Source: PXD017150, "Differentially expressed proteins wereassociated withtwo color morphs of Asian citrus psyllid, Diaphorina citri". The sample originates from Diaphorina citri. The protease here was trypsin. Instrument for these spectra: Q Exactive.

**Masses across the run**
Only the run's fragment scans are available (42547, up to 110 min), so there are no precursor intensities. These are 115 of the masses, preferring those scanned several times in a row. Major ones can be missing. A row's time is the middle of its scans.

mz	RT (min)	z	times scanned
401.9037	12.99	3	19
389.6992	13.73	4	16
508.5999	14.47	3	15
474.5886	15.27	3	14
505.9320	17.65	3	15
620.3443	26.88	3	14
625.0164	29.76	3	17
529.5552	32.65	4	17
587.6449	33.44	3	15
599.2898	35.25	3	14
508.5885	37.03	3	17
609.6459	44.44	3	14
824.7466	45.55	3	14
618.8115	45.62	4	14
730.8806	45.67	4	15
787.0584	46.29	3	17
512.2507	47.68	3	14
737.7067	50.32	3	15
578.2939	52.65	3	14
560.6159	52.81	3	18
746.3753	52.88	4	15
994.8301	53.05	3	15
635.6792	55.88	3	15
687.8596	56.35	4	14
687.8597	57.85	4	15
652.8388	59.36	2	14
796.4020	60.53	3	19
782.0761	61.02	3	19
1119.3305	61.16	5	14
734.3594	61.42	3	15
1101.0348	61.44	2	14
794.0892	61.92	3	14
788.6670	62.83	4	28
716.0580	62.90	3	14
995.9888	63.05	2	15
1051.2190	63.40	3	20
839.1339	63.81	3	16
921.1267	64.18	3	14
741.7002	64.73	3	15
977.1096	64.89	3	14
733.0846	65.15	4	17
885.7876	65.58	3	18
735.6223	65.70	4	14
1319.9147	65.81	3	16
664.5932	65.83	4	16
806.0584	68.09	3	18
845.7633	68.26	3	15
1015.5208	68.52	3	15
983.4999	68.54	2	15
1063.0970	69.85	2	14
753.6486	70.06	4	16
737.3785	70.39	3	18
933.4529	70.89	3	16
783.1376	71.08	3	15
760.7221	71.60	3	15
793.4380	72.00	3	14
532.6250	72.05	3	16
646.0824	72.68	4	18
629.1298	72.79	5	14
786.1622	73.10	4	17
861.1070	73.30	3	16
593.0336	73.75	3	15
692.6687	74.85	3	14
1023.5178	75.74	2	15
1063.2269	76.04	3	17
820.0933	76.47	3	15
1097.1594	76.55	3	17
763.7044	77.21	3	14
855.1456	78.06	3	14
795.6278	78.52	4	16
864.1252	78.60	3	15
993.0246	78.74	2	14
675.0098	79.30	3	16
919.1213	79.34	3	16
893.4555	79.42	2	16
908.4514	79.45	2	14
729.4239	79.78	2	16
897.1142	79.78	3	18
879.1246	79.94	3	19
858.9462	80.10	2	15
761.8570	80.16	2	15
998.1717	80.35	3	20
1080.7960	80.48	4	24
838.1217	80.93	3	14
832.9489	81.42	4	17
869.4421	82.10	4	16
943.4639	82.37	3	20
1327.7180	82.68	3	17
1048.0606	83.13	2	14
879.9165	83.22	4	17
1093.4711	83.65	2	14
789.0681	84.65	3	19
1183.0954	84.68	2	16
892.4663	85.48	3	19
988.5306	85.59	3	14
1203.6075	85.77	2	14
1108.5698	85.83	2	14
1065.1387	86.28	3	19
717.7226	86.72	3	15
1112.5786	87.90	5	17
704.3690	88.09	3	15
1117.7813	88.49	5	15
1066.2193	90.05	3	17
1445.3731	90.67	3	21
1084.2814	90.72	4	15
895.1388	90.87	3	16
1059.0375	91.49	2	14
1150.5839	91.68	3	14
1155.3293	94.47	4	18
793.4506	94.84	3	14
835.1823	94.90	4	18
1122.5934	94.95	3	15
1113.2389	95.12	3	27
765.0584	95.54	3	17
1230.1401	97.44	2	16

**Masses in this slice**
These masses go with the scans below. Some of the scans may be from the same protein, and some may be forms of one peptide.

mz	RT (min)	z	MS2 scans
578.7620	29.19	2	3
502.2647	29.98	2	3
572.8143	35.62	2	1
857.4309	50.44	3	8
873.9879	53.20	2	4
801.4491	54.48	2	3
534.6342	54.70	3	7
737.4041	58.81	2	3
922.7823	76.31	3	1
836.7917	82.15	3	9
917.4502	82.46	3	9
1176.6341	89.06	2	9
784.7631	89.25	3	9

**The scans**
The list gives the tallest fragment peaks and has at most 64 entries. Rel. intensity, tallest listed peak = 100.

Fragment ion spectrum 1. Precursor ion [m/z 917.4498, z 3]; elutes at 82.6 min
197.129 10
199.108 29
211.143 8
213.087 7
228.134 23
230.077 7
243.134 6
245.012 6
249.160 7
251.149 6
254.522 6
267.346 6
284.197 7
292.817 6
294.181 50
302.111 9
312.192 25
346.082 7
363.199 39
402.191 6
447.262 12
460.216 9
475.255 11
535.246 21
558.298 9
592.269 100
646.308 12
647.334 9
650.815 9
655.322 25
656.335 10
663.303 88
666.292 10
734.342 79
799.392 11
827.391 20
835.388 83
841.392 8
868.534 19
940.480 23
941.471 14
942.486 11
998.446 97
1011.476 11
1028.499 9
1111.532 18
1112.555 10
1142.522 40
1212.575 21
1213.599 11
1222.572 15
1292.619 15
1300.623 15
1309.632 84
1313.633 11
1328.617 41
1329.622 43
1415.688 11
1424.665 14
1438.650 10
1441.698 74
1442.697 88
Peptide call: VSLQMMHISDWLPTLYTAAGGDTSR (99%)
Source protein: Arylsulfatase B-like (LOC103517846, A0A1S3DG86)
Labelled peaks:
199.11 int. PT
211.14 int. LP
230.08 int. GGD
251.15 int. HI
294.18 int. LPT-H2O
302.11 int. DW
312.19 int. LPT
363.20 y3
460.22 y4-H2O
475.26 int. PTLY
535.25 y5
592.27 y6
646.31 y13-H2O^2
655.32 y13^2
663.30 y7
734.34 y8
799.39 a7
827.39 b7
835.39 y9
940.48 b8
998.45 y10
1111.53 y11
1142.52 b10
1212.58 y12
1292.62 y13-NH3
1300.62 a11
1309.63 y13
1328.62 b11
1329.62 b11 isotope
1424.67 b12-NH3
1441.70 b12
1442.70 b12 isotope

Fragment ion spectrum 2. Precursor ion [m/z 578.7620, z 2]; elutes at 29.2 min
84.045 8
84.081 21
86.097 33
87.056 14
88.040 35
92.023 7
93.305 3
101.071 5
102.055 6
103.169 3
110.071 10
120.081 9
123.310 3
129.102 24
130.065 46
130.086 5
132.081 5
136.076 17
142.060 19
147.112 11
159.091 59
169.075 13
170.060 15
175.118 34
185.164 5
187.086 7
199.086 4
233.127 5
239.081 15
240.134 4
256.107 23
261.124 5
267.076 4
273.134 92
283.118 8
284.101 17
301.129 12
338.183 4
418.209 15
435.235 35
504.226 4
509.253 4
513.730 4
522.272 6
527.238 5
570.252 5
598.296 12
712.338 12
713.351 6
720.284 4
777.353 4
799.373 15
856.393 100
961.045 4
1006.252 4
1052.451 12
Peptide call: NWGSNYPYR (99%)
Source protein: Arylsulfatase B-like (LOC103517846, A0A1S3DG86)
Labelled peaks:
87.06 a1
136.08 imm Y
159.09 imm W
175.12 y1
233.13 int. YP-CO
261.12 int. YP
273.13 a2
283.12 b2-H2O
284.10 b2-NH3
301.13 b2
338.18 y2
418.21 y3-NH3
435.24 y3
570.25 parent-NH3^2
598.30 y4
712.34 y5
799.37 y6
856.39 y7

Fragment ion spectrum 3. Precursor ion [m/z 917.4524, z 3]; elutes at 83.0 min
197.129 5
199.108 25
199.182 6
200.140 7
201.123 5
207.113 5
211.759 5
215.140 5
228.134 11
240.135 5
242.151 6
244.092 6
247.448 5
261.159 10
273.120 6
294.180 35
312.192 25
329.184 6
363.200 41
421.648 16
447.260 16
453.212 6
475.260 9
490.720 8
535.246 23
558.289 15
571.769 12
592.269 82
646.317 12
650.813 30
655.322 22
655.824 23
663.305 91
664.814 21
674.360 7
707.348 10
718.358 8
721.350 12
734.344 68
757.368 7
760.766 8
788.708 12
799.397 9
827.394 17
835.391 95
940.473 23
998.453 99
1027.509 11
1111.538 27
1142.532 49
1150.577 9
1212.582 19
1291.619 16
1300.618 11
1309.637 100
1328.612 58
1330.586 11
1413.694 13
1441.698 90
Same precursor as scan 1 and at about the same time. The peaks in common include scan 1's y7, y8, y9, y10, y11, y12, y13 and y13^2.
Peptide call: VSLQMMHISDWLPTLYTAAGGDTSR (99%)
Source protein: Arylsulfatase B-like (LOC103517846, A0A1S3DG86)
Labelled peaks:
197.13 int. TL-H2O
199.11 int. PT
201.12 int. SL
215.14 int. TL
242.15 int. LQ
294.18 int. LPT-H2O
312.19 int. LPT
329.18 int. SLQ
363.20 y3
453.21 int. HISD
490.72 y10-H2O^2
535.25 y5
571.77 b10^2
592.27 y6
646.32 y13-H2O^2
655.32 y13^2
655.82 y13^2 isotope
663.31 y7
664.81 b11^2
721.35 b12^2
734.34 y8
799.40 a7
827.39 b7
835.39 y9
940.47 b8
998.45 y10
1027.51 b9
1111.54 y11
1142.53 b10
1212.58 y12
1291.62 y13-H2O
1300.62 a11
1309.64 y13
1328.61 b11
1413.69 a12
1441.70 b12

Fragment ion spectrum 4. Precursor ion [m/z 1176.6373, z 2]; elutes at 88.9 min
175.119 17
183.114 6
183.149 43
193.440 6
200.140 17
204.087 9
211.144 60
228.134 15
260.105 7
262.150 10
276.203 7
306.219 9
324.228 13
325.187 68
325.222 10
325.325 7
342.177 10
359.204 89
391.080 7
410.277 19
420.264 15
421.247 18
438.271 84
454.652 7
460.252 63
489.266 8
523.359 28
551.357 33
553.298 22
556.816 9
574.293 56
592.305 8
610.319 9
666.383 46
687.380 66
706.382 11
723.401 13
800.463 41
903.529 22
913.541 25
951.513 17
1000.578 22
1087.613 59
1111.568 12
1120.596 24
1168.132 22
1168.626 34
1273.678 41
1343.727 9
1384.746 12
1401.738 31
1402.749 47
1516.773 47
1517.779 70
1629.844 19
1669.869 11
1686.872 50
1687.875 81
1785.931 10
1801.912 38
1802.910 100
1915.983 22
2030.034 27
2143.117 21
Peptide call: LPLNIDGLDQWSSLLLNTPSR (99%)
Source protein: Arylsulfatase B-like (LOC103517846, A0A1S3DG86)
Labelled peaks:
175.12 y1
183.15 a2
200.14 int. LN-CO
211.14 b2
228.13 int. LN
262.15 y2
306.22 b3-H2O
324.23 b3
325.19 int. PLN
342.18 y3-NH3
359.20 y3
410.28 a4
420.26 b4-H2O
421.25 b4-NH3
438.27 b4
460.25 y4
523.36 a5
551.36 b5
553.30 int. PLNID
574.29 y5
610.32 int. PLNIDG
666.38 b6
687.38 y6
706.38 b7-NH3
723.40 b7
800.46 y7
913.54 y8
951.51 b9
1000.58 y9
1087.61 y10
1111.57 y20-NH3^2
1168.13 parent-NH3^2
1168.63 parent-NH3^2 isotope
1273.68 y11
1401.74 y12
1402.75 y12 isotope
1516.77 y13
1517.78 y13 isotope
1629.84 y14
1669.87 y15-NH3
1686.87 y15
1687.88 y15 isotope
1801.91 y16

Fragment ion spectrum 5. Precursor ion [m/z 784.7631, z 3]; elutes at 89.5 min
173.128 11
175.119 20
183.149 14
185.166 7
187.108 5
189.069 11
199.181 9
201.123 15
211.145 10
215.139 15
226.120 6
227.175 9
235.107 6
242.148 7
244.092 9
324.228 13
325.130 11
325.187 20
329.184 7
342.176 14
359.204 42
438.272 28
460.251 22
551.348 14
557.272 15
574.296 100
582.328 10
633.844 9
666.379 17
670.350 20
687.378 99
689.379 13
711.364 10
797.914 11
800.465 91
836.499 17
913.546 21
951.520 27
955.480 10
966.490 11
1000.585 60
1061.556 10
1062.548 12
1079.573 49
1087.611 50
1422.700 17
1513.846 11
The same neutral mass as scan 4, in a different charge state. Recurring here: that scan's y3, y4, y5, y6, y7, y8, y9 and y10.
Peptide call: LPLNIDGLDQWSSLLLNTPSR (90%)
Source protein: Arylsulfatase B-like (LOC103517846, A0A1S3DG86)
Labelled peaks:
173.13 int. SL-CO
175.12 y1
183.15 a2
199.18 int. LL-CO
201.12 int. SL
211.15 b2
227.18 int. LL
244.09 int. DQ
324.23 b3
325.19 int. PLN
329.18 int. LNT
342.18 y3-NH3
359.20 y3
438.27 b4
460.25 y4
557.27 y5-NH3
574.30 y5
666.38 b6
670.35 y6-NH3
687.38 y6
800.47 y7
913.55 y8
951.52 b9
1000.59 y9
1061.56 b10-H2O
1062.55 b10-NH3
1079.57 b10
1087.61 y10
1422.70 b13-NH3

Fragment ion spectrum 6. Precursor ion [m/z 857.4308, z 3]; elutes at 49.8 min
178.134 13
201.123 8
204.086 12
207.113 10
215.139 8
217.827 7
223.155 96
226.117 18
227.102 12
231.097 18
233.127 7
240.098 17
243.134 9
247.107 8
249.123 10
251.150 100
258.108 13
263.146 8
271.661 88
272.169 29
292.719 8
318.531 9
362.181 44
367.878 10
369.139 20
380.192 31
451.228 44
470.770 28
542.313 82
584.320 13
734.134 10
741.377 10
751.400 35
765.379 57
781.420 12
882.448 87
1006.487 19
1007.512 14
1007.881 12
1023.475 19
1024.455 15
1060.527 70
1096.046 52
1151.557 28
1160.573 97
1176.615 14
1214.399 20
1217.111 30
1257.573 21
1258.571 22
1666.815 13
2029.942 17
Peptide call: HLEAPQETINQFQYITDPNRR (90%)
Source protein: Arylsulfatase B-like (LOC103517846, A0A1S3DG86)
Labelled peaks:
215.14 int. TI
223.16 a2
226.12 b4^2
231.10 int. ET
240.10 int. QE-H2O
243.13 int. LE
251.15 b2
258.11 int. QE
263.15 y4-NH3^2
271.66 y4^2
362.18 b3-H2O
380.19 b3
451.23 b4
542.31 y4
1060.53 y17^2
1096.05 y18^2
1151.56 y19-H2O^2
1160.57 y19^2
1217.11 y20^2

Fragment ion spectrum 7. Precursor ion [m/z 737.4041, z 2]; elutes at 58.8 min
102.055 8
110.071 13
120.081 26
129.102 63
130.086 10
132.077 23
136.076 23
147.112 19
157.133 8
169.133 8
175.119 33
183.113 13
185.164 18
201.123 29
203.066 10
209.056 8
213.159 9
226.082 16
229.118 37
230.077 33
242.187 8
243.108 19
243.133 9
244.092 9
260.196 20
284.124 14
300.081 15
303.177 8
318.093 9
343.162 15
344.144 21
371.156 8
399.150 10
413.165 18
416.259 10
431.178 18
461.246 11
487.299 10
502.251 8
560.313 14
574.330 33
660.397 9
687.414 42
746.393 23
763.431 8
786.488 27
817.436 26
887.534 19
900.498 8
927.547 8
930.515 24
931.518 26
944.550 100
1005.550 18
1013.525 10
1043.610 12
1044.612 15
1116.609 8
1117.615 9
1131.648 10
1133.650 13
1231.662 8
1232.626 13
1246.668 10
Peptide call: LDDSVGTVISALQR (90%)
Source protein: Arylsulfatase B-like (LOC103517846, A0A1S3DG86)
Labelled peaks:
175.12 y1
201.12 a2
229.12 b2
300.08 int. DDS-H2O
303.18 y2
318.09 int. DDS
344.14 b3
413.17 b4-H2O
416.26 y3
431.18 b4
487.30 y4
574.33 y5
687.41 y6
786.49 y7
887.53 y8
944.55 y9
1043.61 y10
1044.61 y10 isotope
Likely interfering peptide: NQDSVLAWVTNAR (2+), giving b2 243.11, y4 461.25, y5 560.31, y6 746.39, y8 930.52, y10 1116.61

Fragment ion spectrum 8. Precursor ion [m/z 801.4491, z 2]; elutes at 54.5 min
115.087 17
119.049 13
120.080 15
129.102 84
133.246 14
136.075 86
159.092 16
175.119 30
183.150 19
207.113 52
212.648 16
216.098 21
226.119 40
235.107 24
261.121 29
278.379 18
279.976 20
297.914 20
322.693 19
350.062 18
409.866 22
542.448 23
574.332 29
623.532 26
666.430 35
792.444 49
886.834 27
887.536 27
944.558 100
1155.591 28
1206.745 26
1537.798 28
Compared with scan 7, this peptide measures about 128.09 Da heavier. Shared peaks include scan 7's y1, y5, y8 and y9.
Peptide call: KLDDSVGTVISALQR (90%)
Source protein: Arylsulfatase B-like (LOC103517846, A0A1S3DG86)
Labelled peaks:
175.12 y1
574.33 y5
792.44 parent-H2O^2
887.54 y8
944.56 y9

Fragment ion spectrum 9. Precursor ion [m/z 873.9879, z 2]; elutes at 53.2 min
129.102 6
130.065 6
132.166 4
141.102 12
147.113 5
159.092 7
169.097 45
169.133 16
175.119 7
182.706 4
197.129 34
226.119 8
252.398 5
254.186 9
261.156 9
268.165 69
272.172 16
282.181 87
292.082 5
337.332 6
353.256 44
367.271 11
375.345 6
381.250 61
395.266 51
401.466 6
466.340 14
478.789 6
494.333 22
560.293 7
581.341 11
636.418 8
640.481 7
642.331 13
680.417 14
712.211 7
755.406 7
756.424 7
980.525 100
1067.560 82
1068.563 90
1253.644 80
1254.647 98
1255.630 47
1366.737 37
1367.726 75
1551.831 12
Peptide call: VPAILWSPQIQQNPR (99%)
Source protein: Arylsulfatase B-like (LOC103517846, A0A1S3DG86)
Labelled peaks:
141.10 int. PA-CO
159.09 imm W
169.10 int. PA
169.13 a2
175.12 y1
197.13 b2
226.12 int. PQ
268.17 b3
272.17 y2
282.18 int. PAI
353.26 a4
381.25 b4
395.27 int. PAIL
466.34 a5
494.33 b5
581.34 int. PAILW
642.33 y5
680.42 b6
755.41 y6
980.53 y8
1067.56 y9
1068.56 y9 isotope
1253.64 y10
1254.65 y10 isotope
1366.74 y11

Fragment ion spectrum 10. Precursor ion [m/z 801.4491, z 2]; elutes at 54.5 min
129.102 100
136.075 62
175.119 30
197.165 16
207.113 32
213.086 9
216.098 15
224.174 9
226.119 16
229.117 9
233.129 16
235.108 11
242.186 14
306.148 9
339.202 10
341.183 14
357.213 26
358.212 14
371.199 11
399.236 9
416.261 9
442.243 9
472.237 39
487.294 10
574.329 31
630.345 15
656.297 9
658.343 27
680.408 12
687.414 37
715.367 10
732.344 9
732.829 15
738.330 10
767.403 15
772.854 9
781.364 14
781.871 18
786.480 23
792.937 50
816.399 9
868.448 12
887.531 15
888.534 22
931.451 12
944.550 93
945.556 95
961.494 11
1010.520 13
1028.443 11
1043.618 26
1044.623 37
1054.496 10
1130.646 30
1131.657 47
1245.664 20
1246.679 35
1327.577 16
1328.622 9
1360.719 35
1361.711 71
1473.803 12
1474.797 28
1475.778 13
Same precursor as scan 8 and at about the same time. The peaks in common include that scan's y1, y5, y8 and y9.
Peptide call: KLDDSVGTVISALQR (99%)
Source protein: Arylsulfatase B-like (LOC103517846, A0A1S3DG86)
Labelled peaks:
175.12 y1
224.17 b2-H2O
242.19 b2
339.20 b3-H2O
357.21 b3
399.24 y3-NH3
416.26 y3
472.24 b4
487.29 y4
574.33 y5
630.35 a6
658.34 b6
687.41 y6
715.37 b7
786.48 y7
792.94 parent-NH3^2
816.40 b8
887.53 y8
944.55 y9
945.56 y9 isotope
1043.62 y10
1130.65 y11
1245.66 y12
1360.72 y13
1473.80 y14

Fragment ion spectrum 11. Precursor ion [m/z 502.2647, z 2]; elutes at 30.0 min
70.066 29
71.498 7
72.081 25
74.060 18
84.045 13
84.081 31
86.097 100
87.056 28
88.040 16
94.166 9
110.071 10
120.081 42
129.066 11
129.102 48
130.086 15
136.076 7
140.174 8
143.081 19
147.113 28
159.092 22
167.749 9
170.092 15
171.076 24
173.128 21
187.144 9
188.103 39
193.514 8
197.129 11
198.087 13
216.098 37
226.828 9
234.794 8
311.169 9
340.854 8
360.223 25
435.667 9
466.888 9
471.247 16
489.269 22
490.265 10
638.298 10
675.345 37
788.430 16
Peptide call: NTLWEGGVK (99%)
Source protein: Arylsulfatase B-like (LOC103517846, A0A1S3DG86)
Labelled peaks:
72.08 imm V
74.06 imm T
84.05 imm E-H2O
84.08 imm K-NH3
86.10 imm L/I
87.06 a1
129.10 y1-H2O
130.09 y1-NH3
147.11 y1
159.09 imm W
188.10 a2
198.09 b2-H2O
216.10 b2
311.17 b3-H2O
360.22 y4
489.27 y5
675.35 y6
788.43 y7

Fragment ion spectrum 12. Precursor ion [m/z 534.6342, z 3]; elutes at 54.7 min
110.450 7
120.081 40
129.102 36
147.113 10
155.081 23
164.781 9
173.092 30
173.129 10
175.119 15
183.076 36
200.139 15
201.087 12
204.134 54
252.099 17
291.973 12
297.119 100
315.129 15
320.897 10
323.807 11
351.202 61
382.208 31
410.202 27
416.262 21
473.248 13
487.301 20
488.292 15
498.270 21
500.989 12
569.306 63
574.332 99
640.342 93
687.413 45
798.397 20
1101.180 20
The same neutral mass as scan 10, at another charge and at about the same time. Recurring here: that scan's y1, y3, y4, y5 and y6.
Peptide call: KLDDSVGTVISALQR (90%)
Source protein: Arylsulfatase B-like (LOC103517846, A0A1S3DG86)
Labelled peaks:
175.12 y1
416.26 y3
487.30 y4
574.33 y5
640.34 b6-H2O
687.41 y6
798.40 b8-H2O

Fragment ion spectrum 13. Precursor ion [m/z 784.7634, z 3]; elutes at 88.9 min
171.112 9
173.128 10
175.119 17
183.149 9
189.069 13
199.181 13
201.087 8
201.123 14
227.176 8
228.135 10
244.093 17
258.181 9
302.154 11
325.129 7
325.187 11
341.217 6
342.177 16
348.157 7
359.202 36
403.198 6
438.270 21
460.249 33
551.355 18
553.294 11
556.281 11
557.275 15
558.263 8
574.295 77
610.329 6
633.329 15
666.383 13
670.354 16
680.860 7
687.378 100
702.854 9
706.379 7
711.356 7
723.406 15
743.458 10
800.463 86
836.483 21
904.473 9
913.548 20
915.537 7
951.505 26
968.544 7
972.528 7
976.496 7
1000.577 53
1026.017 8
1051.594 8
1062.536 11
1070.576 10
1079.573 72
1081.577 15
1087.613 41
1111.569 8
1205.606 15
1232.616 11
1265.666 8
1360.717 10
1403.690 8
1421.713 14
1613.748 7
The same precursor as scan 5. The peaks in common include that scan's y3, y4, y5, y6, y7, y8, y9 and y10.
Peptide call: LPLNIDGLDQWSSLLLNTPSR (90%)
Source protein: Arylsulfatase B-like (LOC103517846, A0A1S3DG86)
Labelled peaks:
171.11 int. GL
173.13 int. SL-CO
175.12 y1
183.15 a2
199.18 int. LL-CO
201.12 int. SL
227.18 int. LL
228.14 int. LN
244.09 int. DQ
325.19 int. PLN
341.22 int. LNI
342.18 y3-NH3
359.20 y3
438.27 b4
460.25 y4
551.36 b5
553.29 int. PLNID
556.28 y5-H2O
557.28 y5-NH3
574.30 y5
666.38 b6
670.35 y6-NH3
687.38 y6
706.38 b7-NH3
723.41 b7
800.46 y7
836.48 b8
913.55 y8
951.51 b9
1000.58 y9
1062.54 b10-NH3
1070.58 y10-NH3
1079.57 b10
1087.61 y10
1111.57 y20-NH3^2
1265.67 b11
1421.71 b13-H2O

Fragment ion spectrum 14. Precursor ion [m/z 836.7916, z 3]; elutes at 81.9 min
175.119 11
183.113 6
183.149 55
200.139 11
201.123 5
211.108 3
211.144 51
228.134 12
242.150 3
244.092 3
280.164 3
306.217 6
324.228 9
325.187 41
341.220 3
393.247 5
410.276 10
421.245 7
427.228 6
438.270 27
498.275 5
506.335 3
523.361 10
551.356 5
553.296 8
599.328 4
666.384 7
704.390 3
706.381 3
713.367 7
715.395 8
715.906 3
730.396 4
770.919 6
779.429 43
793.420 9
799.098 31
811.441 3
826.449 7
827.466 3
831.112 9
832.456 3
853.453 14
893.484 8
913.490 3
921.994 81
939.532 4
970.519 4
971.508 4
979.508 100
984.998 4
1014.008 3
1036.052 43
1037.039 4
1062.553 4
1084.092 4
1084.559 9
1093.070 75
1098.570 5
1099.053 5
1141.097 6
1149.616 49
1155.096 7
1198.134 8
Against scan 13, the neutral mass is about 156.08 Da heavier. The peaks in common include scan 13's b4, b5, b6 and y1. Moved by the same mass: that scan's y5 to 730.40 (y6 here).
Peptide call: LPLNIDGLDQWSSLLLNTPSRR (99%)
Source protein: Arylsulfatase B-like (LOC103517846, A0A1S3DG86)
Labelled peaks:
175.12 y1
183.11 int. SL-H2O
183.15 a2
200.14 int. LN-CO
201.12 int. SL
211.14 b2
228.13 int. LN
244.09 int. DQ
306.22 b3-H2O
324.23 b3
325.19 int. PLN
341.22 int. LNI
410.28 a4
421.25 b4-NH3
438.27 b4
498.28 y4-NH3
523.36 a5
551.36 b5
553.30 int. PLNID
599.33 y5-NH3
666.38 b6
706.38 b7-NH3
713.37 y6-NH3
715.40 y12^2
730.40 y6
770.92 y13-NH3^2
779.43 y13^2
799.10 y21^3
826.45 y7-NH3
831.11 parent-NH3^3
893.48 y15^2
913.49 y16-NH3^2
921.99 y16^2
939.53 y8-NH3
979.51 y17^2
1036.05 y18^2
1062.55 b10-NH3
1084.56 y19-NH3^2
1093.07 y19^2
1141.10 y20-NH3^2
1149.62 y20^2
1198.13 y21^2

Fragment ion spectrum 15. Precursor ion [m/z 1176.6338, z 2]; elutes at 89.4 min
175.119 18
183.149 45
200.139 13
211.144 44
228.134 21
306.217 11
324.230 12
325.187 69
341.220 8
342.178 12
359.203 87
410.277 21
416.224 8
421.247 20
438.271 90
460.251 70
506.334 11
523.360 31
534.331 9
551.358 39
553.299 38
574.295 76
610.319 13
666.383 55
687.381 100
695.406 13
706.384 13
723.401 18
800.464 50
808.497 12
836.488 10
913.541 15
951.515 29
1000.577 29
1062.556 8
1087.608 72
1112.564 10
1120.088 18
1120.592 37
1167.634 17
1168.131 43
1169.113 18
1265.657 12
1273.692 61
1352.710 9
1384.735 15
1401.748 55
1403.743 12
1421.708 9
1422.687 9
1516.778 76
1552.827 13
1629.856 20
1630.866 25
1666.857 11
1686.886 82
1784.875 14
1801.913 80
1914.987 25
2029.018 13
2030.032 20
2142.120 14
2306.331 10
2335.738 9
The same precursor as scan 4. Recurring here: that scan's y9, y10, y11, y12, y13, y14, y15 and y16.
Peptide call: LPLNIDGLDQWSSLLLNTPSR (99%)
Source protein: Arylsulfatase B-like (LOC103517846, A0A1S3DG86)
Labelled peaks:
175.12 y1
183.15 a2
200.14 int. LN-CO
211.14 b2
228.13 int. LN
306.22 b3-H2O
324.23 b3
325.19 int. PLN
341.22 int. LNI
342.18 y3-NH3
359.20 y3
410.28 a4
421.25 b4-NH3
438.27 b4
460.25 y4
523.36 a5
534.33 b5-NH3
551.36 b5
553.30 int. PLNID
574.30 y5
610.32 int. PLNIDG
666.38 b6
687.38 y6
695.41 a7
706.38 b7-NH3
723.40 b7
800.46 y7
808.50 a8
836.49 b8
913.54 y8
951.52 b9
1000.58 y9
1062.56 b10-NH3
1087.61 y10
1120.09 y20^2
1120.59 y20^2 isotope
1167.63 parent-H2O^2
1168.13 parent-NH3^2
1265.66 b11
1273.69 y11
1384.74 y12-NH3
1401.75 y12
1421.71 b13-H2O
1422.69 b13-NH3
1516.78 y13
1629.86 y14
1630.87 y14 isotope
1686.89 y15
1784.88 y16-NH3
1801.91 y16
1914.99 y17
2029.02 y18
2030.03 y18 isotope
2142.12 y19

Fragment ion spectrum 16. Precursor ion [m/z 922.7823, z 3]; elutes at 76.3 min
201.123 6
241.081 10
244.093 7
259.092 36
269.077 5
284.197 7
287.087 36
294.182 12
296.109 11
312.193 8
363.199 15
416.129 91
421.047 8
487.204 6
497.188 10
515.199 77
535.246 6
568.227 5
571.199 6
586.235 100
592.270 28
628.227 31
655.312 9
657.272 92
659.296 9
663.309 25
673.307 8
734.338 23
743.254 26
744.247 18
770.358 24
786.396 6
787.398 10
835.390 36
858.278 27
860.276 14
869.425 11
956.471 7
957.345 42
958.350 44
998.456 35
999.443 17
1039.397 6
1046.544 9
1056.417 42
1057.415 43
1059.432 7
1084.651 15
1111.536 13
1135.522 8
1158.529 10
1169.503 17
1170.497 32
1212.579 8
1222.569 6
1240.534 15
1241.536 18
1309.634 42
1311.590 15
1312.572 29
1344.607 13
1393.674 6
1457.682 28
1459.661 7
Relative to scan 3, the neutral mass is about 15.99 Da heavier. Shared peaks include scan 3's y7, y8, y9, y10, y11, y12, y13 and y13^2. Shifted by that mass: scan 3's b8 to 956.47, b10 to 1158.53, b11 to 1344.61, b12 to 1457.68.
Peptide call: VSLQM[+15.9949]MHISDWLPTLYTAAGGDTSR (60%); VSLQMM[+15.9949]HISDWLPTLYTAAGGDTSR (40%)
Source protein: Arylsulfatase B-like (LOC103517846, A0A1S3DG86)
Labelled peaks, taking the likeliest candidate:
294.18 int. LPT-H2O
312.19 int. LPT
363.20 y3
535.25 y5
592.27 y6
655.31 y13^2
663.31 y7
734.34 y8
835.39 y9
956.47 b8
998.46 y10
1111.54 y11
1158.53 b10
1212.58 y12
1309.63 y13
1344.61 b11
1457.68 b12

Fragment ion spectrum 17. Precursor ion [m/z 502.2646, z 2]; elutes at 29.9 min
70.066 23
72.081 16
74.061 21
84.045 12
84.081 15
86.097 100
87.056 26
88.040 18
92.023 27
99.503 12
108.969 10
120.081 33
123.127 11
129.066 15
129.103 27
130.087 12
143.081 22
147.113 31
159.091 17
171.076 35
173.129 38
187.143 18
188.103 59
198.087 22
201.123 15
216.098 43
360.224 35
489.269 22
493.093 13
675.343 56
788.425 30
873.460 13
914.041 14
The same precursor as scan 11 and at about the same time. The peaks in common include scan 11's b2, y1, y4, y5, y6 and y7.
Peptide call: NTLWEGGVK (99%)
Source protein: Arylsulfatase B-like (LOC103517846, A0A1S3DG86)
Labelled peaks:
72.08 imm V
74.06 imm T
84.05 imm E-H2O
84.08 imm K-NH3
86.10 imm L/I
87.06 a1
129.10 y1-H2O
130.09 y1-NH3
147.11 y1
159.09 imm W
188.10 a2
198.09 b2-H2O
216.10 b2
360.22 y4
489.27 y5
675.34 y6
788.43 y7

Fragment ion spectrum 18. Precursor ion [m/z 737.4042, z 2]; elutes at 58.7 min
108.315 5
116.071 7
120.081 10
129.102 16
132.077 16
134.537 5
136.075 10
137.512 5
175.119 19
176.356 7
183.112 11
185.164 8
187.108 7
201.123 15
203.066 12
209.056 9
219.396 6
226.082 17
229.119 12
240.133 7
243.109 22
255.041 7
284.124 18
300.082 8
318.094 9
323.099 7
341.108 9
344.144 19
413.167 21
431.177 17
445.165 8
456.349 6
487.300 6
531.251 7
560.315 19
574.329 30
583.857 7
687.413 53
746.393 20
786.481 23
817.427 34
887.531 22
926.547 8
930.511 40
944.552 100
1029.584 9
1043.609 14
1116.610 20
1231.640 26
The same precursor as scan 7 and at about the same time. The peaks in common include that scan's y1, y4, y5, y6, y7, y8, y9 and y10.
Peptide call: LDDSVGTVISALQR (90%)
Source protein: Arylsulfatase B-like (LOC103517846, A0A1S3DG86)
Labelled peaks:
175.12 y1
187.11 int. SV
201.12 a2
203.07 int. DS
229.12 b2
300.08 int. DDS-H2O
318.09 int. DDS
344.14 b3
413.17 b4-H2O
431.18 b4
487.30 y4
574.33 y5
687.41 y6
786.48 y7
887.53 y8
926.55 y9-H2O
944.55 y9
1043.61 y10
Likely interfering peptide: NQDSVLAWVTNAR (2+), giving b2 243.11, b4 445.17, y5 560.32, y6 746.39, y7 817.43, y8 930.51, y9 1029.58, y10 1116.61, y11 1231.64

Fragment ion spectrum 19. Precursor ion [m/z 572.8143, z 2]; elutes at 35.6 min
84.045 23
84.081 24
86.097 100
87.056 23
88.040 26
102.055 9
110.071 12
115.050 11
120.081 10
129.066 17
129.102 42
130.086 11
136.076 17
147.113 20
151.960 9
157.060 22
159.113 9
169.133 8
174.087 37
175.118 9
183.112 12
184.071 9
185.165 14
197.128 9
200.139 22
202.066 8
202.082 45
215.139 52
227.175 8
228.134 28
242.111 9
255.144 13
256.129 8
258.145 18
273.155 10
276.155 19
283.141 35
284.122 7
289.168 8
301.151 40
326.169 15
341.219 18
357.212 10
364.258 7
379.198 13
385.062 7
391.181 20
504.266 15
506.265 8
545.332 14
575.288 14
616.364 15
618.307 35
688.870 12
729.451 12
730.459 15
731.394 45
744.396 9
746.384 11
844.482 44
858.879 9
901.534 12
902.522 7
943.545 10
Peptide call: NSVLINIDEK (99%)
Source protein: Arylsulfatase B-like (LOC103517846, A0A1S3DG86)
Labelled peaks:
84.05 imm E-H2O
84.08 imm K-NH3
86.10 imm L/I
87.06 a1
88.04 imm D
102.06 imm E
129.10 y1-H2O
130.09 y1-NH3
147.11 y1
174.09 a2
184.07 b2-H2O
200.14 int. IN-CO
202.08 b2
227.18 int. LI
228.13 int. IN
258.15 y2-H2O
273.16 a3
276.16 y2
283.14 b3-H2O
284.12 b3-NH3
301.15 b3
341.22 int. LIN
391.18 y3
504.27 y4
618.31 y5
731.39 y6
844.48 y7
943.55 y8

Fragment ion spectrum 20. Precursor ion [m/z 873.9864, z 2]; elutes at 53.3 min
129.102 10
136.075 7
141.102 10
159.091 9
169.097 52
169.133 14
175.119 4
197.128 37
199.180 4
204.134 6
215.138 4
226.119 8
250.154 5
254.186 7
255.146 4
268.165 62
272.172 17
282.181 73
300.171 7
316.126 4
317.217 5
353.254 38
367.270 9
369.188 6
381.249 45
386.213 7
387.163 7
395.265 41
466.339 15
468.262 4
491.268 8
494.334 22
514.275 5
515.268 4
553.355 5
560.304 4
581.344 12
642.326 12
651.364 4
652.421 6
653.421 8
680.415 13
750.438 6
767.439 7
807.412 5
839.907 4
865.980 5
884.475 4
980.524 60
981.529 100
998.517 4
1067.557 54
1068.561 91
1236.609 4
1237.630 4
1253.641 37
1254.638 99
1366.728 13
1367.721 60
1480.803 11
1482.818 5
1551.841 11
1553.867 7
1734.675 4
The same precursor as scan 9 and at about the same time. Shared peaks include scan 9's b6, y1, y2, y5, y8, y9, y10 and y11.
Peptide call: VPAILWSPQIQQNPR (99%)
Source protein: Arylsulfatase B-like (LOC103517846, A0A1S3DG86)
Labelled peaks:
159.09 imm W
169.13 a2
175.12 y1
197.13 b2
250.15 b3-H2O
255.15 y2-NH3
268.17 b3
272.17 y2
282.18 int. PAI
353.25 a4
369.19 y3-NH3
381.25 b4
386.21 y3
395.27 int. PAIL
466.34 a5
494.33 b5
514.28 y4
581.34 int. PAILW
642.33 y5
652.42 a6
680.42 b6
767.44 b7
980.52 y8
1067.56 y9
1236.61 y10-NH3
1253.64 y10
1366.73 y11

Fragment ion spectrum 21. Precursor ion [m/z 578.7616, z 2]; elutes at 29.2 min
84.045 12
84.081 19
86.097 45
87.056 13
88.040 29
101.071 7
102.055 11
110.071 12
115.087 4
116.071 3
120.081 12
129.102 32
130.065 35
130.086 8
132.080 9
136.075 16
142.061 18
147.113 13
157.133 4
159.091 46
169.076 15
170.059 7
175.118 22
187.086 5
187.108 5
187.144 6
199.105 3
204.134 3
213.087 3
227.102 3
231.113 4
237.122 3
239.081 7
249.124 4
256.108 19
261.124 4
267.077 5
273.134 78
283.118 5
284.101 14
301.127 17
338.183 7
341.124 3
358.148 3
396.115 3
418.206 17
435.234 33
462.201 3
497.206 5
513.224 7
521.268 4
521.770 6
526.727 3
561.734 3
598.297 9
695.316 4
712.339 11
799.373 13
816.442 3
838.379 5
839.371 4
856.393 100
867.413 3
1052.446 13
The same precursor as scan 2 and at about the same time. Recurring here: scan 2's b2, y1, y2, y3, y4, y5, y6 and y7.
Peptide call: NWGSNYPYR (99%)
Source protein: Arylsulfatase B-like (LOC103517846, A0A1S3DG86)
Labelled peaks:
87.06 a1
136.08 imm Y
159.09 imm W
175.12 y1
261.12 int. YP
273.13 a2
283.12 b2-H2O
284.10 b2-NH3
301.13 b2
338.18 y2
341.12 b3-NH3
358.15 b3
418.21 y3-NH3
435.23 y3
462.20 int. SNYP
513.22 y8-NH3^2
598.30 y4
695.32 y5-NH3
712.34 y5
799.37 y6
838.38 y7-H2O
839.37 y7-NH3
856.39 y7

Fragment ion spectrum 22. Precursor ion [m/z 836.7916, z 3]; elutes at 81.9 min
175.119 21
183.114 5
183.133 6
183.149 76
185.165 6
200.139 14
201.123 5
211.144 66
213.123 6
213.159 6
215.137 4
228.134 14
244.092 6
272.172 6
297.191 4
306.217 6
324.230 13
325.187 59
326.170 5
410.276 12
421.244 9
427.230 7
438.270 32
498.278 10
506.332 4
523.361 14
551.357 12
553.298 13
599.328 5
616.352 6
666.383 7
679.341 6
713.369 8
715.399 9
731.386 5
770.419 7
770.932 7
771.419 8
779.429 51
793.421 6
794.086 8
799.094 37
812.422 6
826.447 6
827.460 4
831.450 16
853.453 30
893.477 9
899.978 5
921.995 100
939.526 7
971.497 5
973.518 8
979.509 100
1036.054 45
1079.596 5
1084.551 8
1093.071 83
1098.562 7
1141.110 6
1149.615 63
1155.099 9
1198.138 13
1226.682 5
The same precursor as scan 14 and at about the same time. The peaks in common include scan 14's y15^2, y16^2, y17^2, y18^2, y19^2, y20^2, y21^2 and y21^3.
Peptide call: LPLNIDGLDQWSSLLLNTPSRR (99%)
Source protein: Arylsulfatase B-like (LOC103517846, A0A1S3DG86)
Labelled peaks:
175.12 y1
183.11 int. SL-H2O
183.15 a2
200.14 int. LN-CO
201.12 int. SL
211.14 b2
228.13 int. LN
244.09 int. DQ
306.22 b3-H2O
324.23 b3
325.19 int. PLN
410.28 a4
421.24 b4-NH3
438.27 b4
498.28 y4-NH3
523.36 a5
551.36 b5
553.30 int. PLNID
599.33 y5-NH3
616.35 y5
666.38 b6
713.37 y6-NH3
715.40 y12^2
770.42 y13-H2O^2
779.43 y13^2
799.09 y21^3
826.45 y7-NH3
893.48 y15^2
922.00 y16^2
979.51 y17^2
1036.05 y18^2
1084.55 y19-NH3^2
1093.07 y19^2
1141.11 y20-NH3^2
1149.62 y20^2
1198.14 y21^2
1226.68 y11-NH3

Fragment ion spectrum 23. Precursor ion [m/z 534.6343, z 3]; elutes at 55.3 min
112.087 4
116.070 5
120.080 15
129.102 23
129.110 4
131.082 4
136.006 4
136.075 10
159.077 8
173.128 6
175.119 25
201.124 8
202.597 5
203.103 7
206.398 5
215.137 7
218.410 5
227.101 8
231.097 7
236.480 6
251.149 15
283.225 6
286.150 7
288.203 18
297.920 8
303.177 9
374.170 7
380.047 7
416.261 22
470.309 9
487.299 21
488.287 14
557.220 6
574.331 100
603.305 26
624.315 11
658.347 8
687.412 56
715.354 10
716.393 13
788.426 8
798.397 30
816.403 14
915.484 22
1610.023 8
Same precursor as scan 12. Shared peaks include scan 12's y1, y3, y4, y5 and y6.
Peptide call: KLDDSVGTVISALQR (99%)
Source protein: Arylsulfatase B-like (LOC103517846, A0A1S3DG86)
Labelled peaks:
112.09 imm R-NH3
131.08 int. GT-CO
159.08 int. GT
173.13 int. TV-CO
175.12 y1
201.12 int. TV
286.15 y2-NH3
303.18 y2
416.26 y3
487.30 y4
574.33 y5
658.35 b6
687.41 y6
715.35 b7
798.40 b8-H2O
816.40 b8
915.48 b9

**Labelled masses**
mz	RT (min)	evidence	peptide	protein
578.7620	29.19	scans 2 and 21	NWGSNYPYR	Arylsulfatase B-like (A0A1S3DG86)
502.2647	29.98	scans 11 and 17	NTLWEGGVK	Arylsulfatase B-like (A0A1S3DG86)
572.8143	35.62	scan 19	NSVLINIDEK	Arylsulfatase B-like (A0A1S3DG86)
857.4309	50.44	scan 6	HLEAPQETINQFQYITDPNRR	Arylsulfatase B-like (A0A1S3DG86)
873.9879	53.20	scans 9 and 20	VPAILWSPQIQQNPR	Arylsulfatase B-like (A0A1S3DG86)
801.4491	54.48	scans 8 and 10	KLDDSVGTVISALQR	Arylsulfatase B-like (A0A1S3DG86)
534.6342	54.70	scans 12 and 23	KLDDSVGTVISALQR	Arylsulfatase B-like (A0A1S3DG86)
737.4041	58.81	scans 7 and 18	LDDSVGTVISALQR	Arylsulfatase B-like (A0A1S3DG86)
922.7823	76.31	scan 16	VSLQM[+15.9949]MHISDWLPTLYTAAGGDTSR (site uncertain)	Arylsulfatase B-like (A0A1S3DG86)
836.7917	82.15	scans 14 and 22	LPLNIDGLDQWSSLLLNTPSRR	Arylsulfatase B-like (A0A1S3DG86)
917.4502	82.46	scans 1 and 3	VSLQMMHISDWLPTLYTAAGGDTSR	Arylsulfatase B-like (A0A1S3DG86)
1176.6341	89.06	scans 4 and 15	LPLNIDGLDQWSSLLLNTPSR	Arylsulfatase B-like (A0A1S3DG86)
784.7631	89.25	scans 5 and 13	LPLNIDGLDQWSSLLLNTPSR	Arylsulfatase B-like (A0A1S3DG86)

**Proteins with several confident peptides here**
- Scans 1, 2, 3, 4, 5, 6, 7, 8, 9, 10, 11, 12, 13, 14, 15, 16, 17, 18, 19, 20, 21, 22 and 23: 10 peptides of Arylsulfatase B-like (LOC103517846, A0A1S3DG86). These scans cover residues 230-250, 258-272, 302-310 and 314-394 of its 555 residues.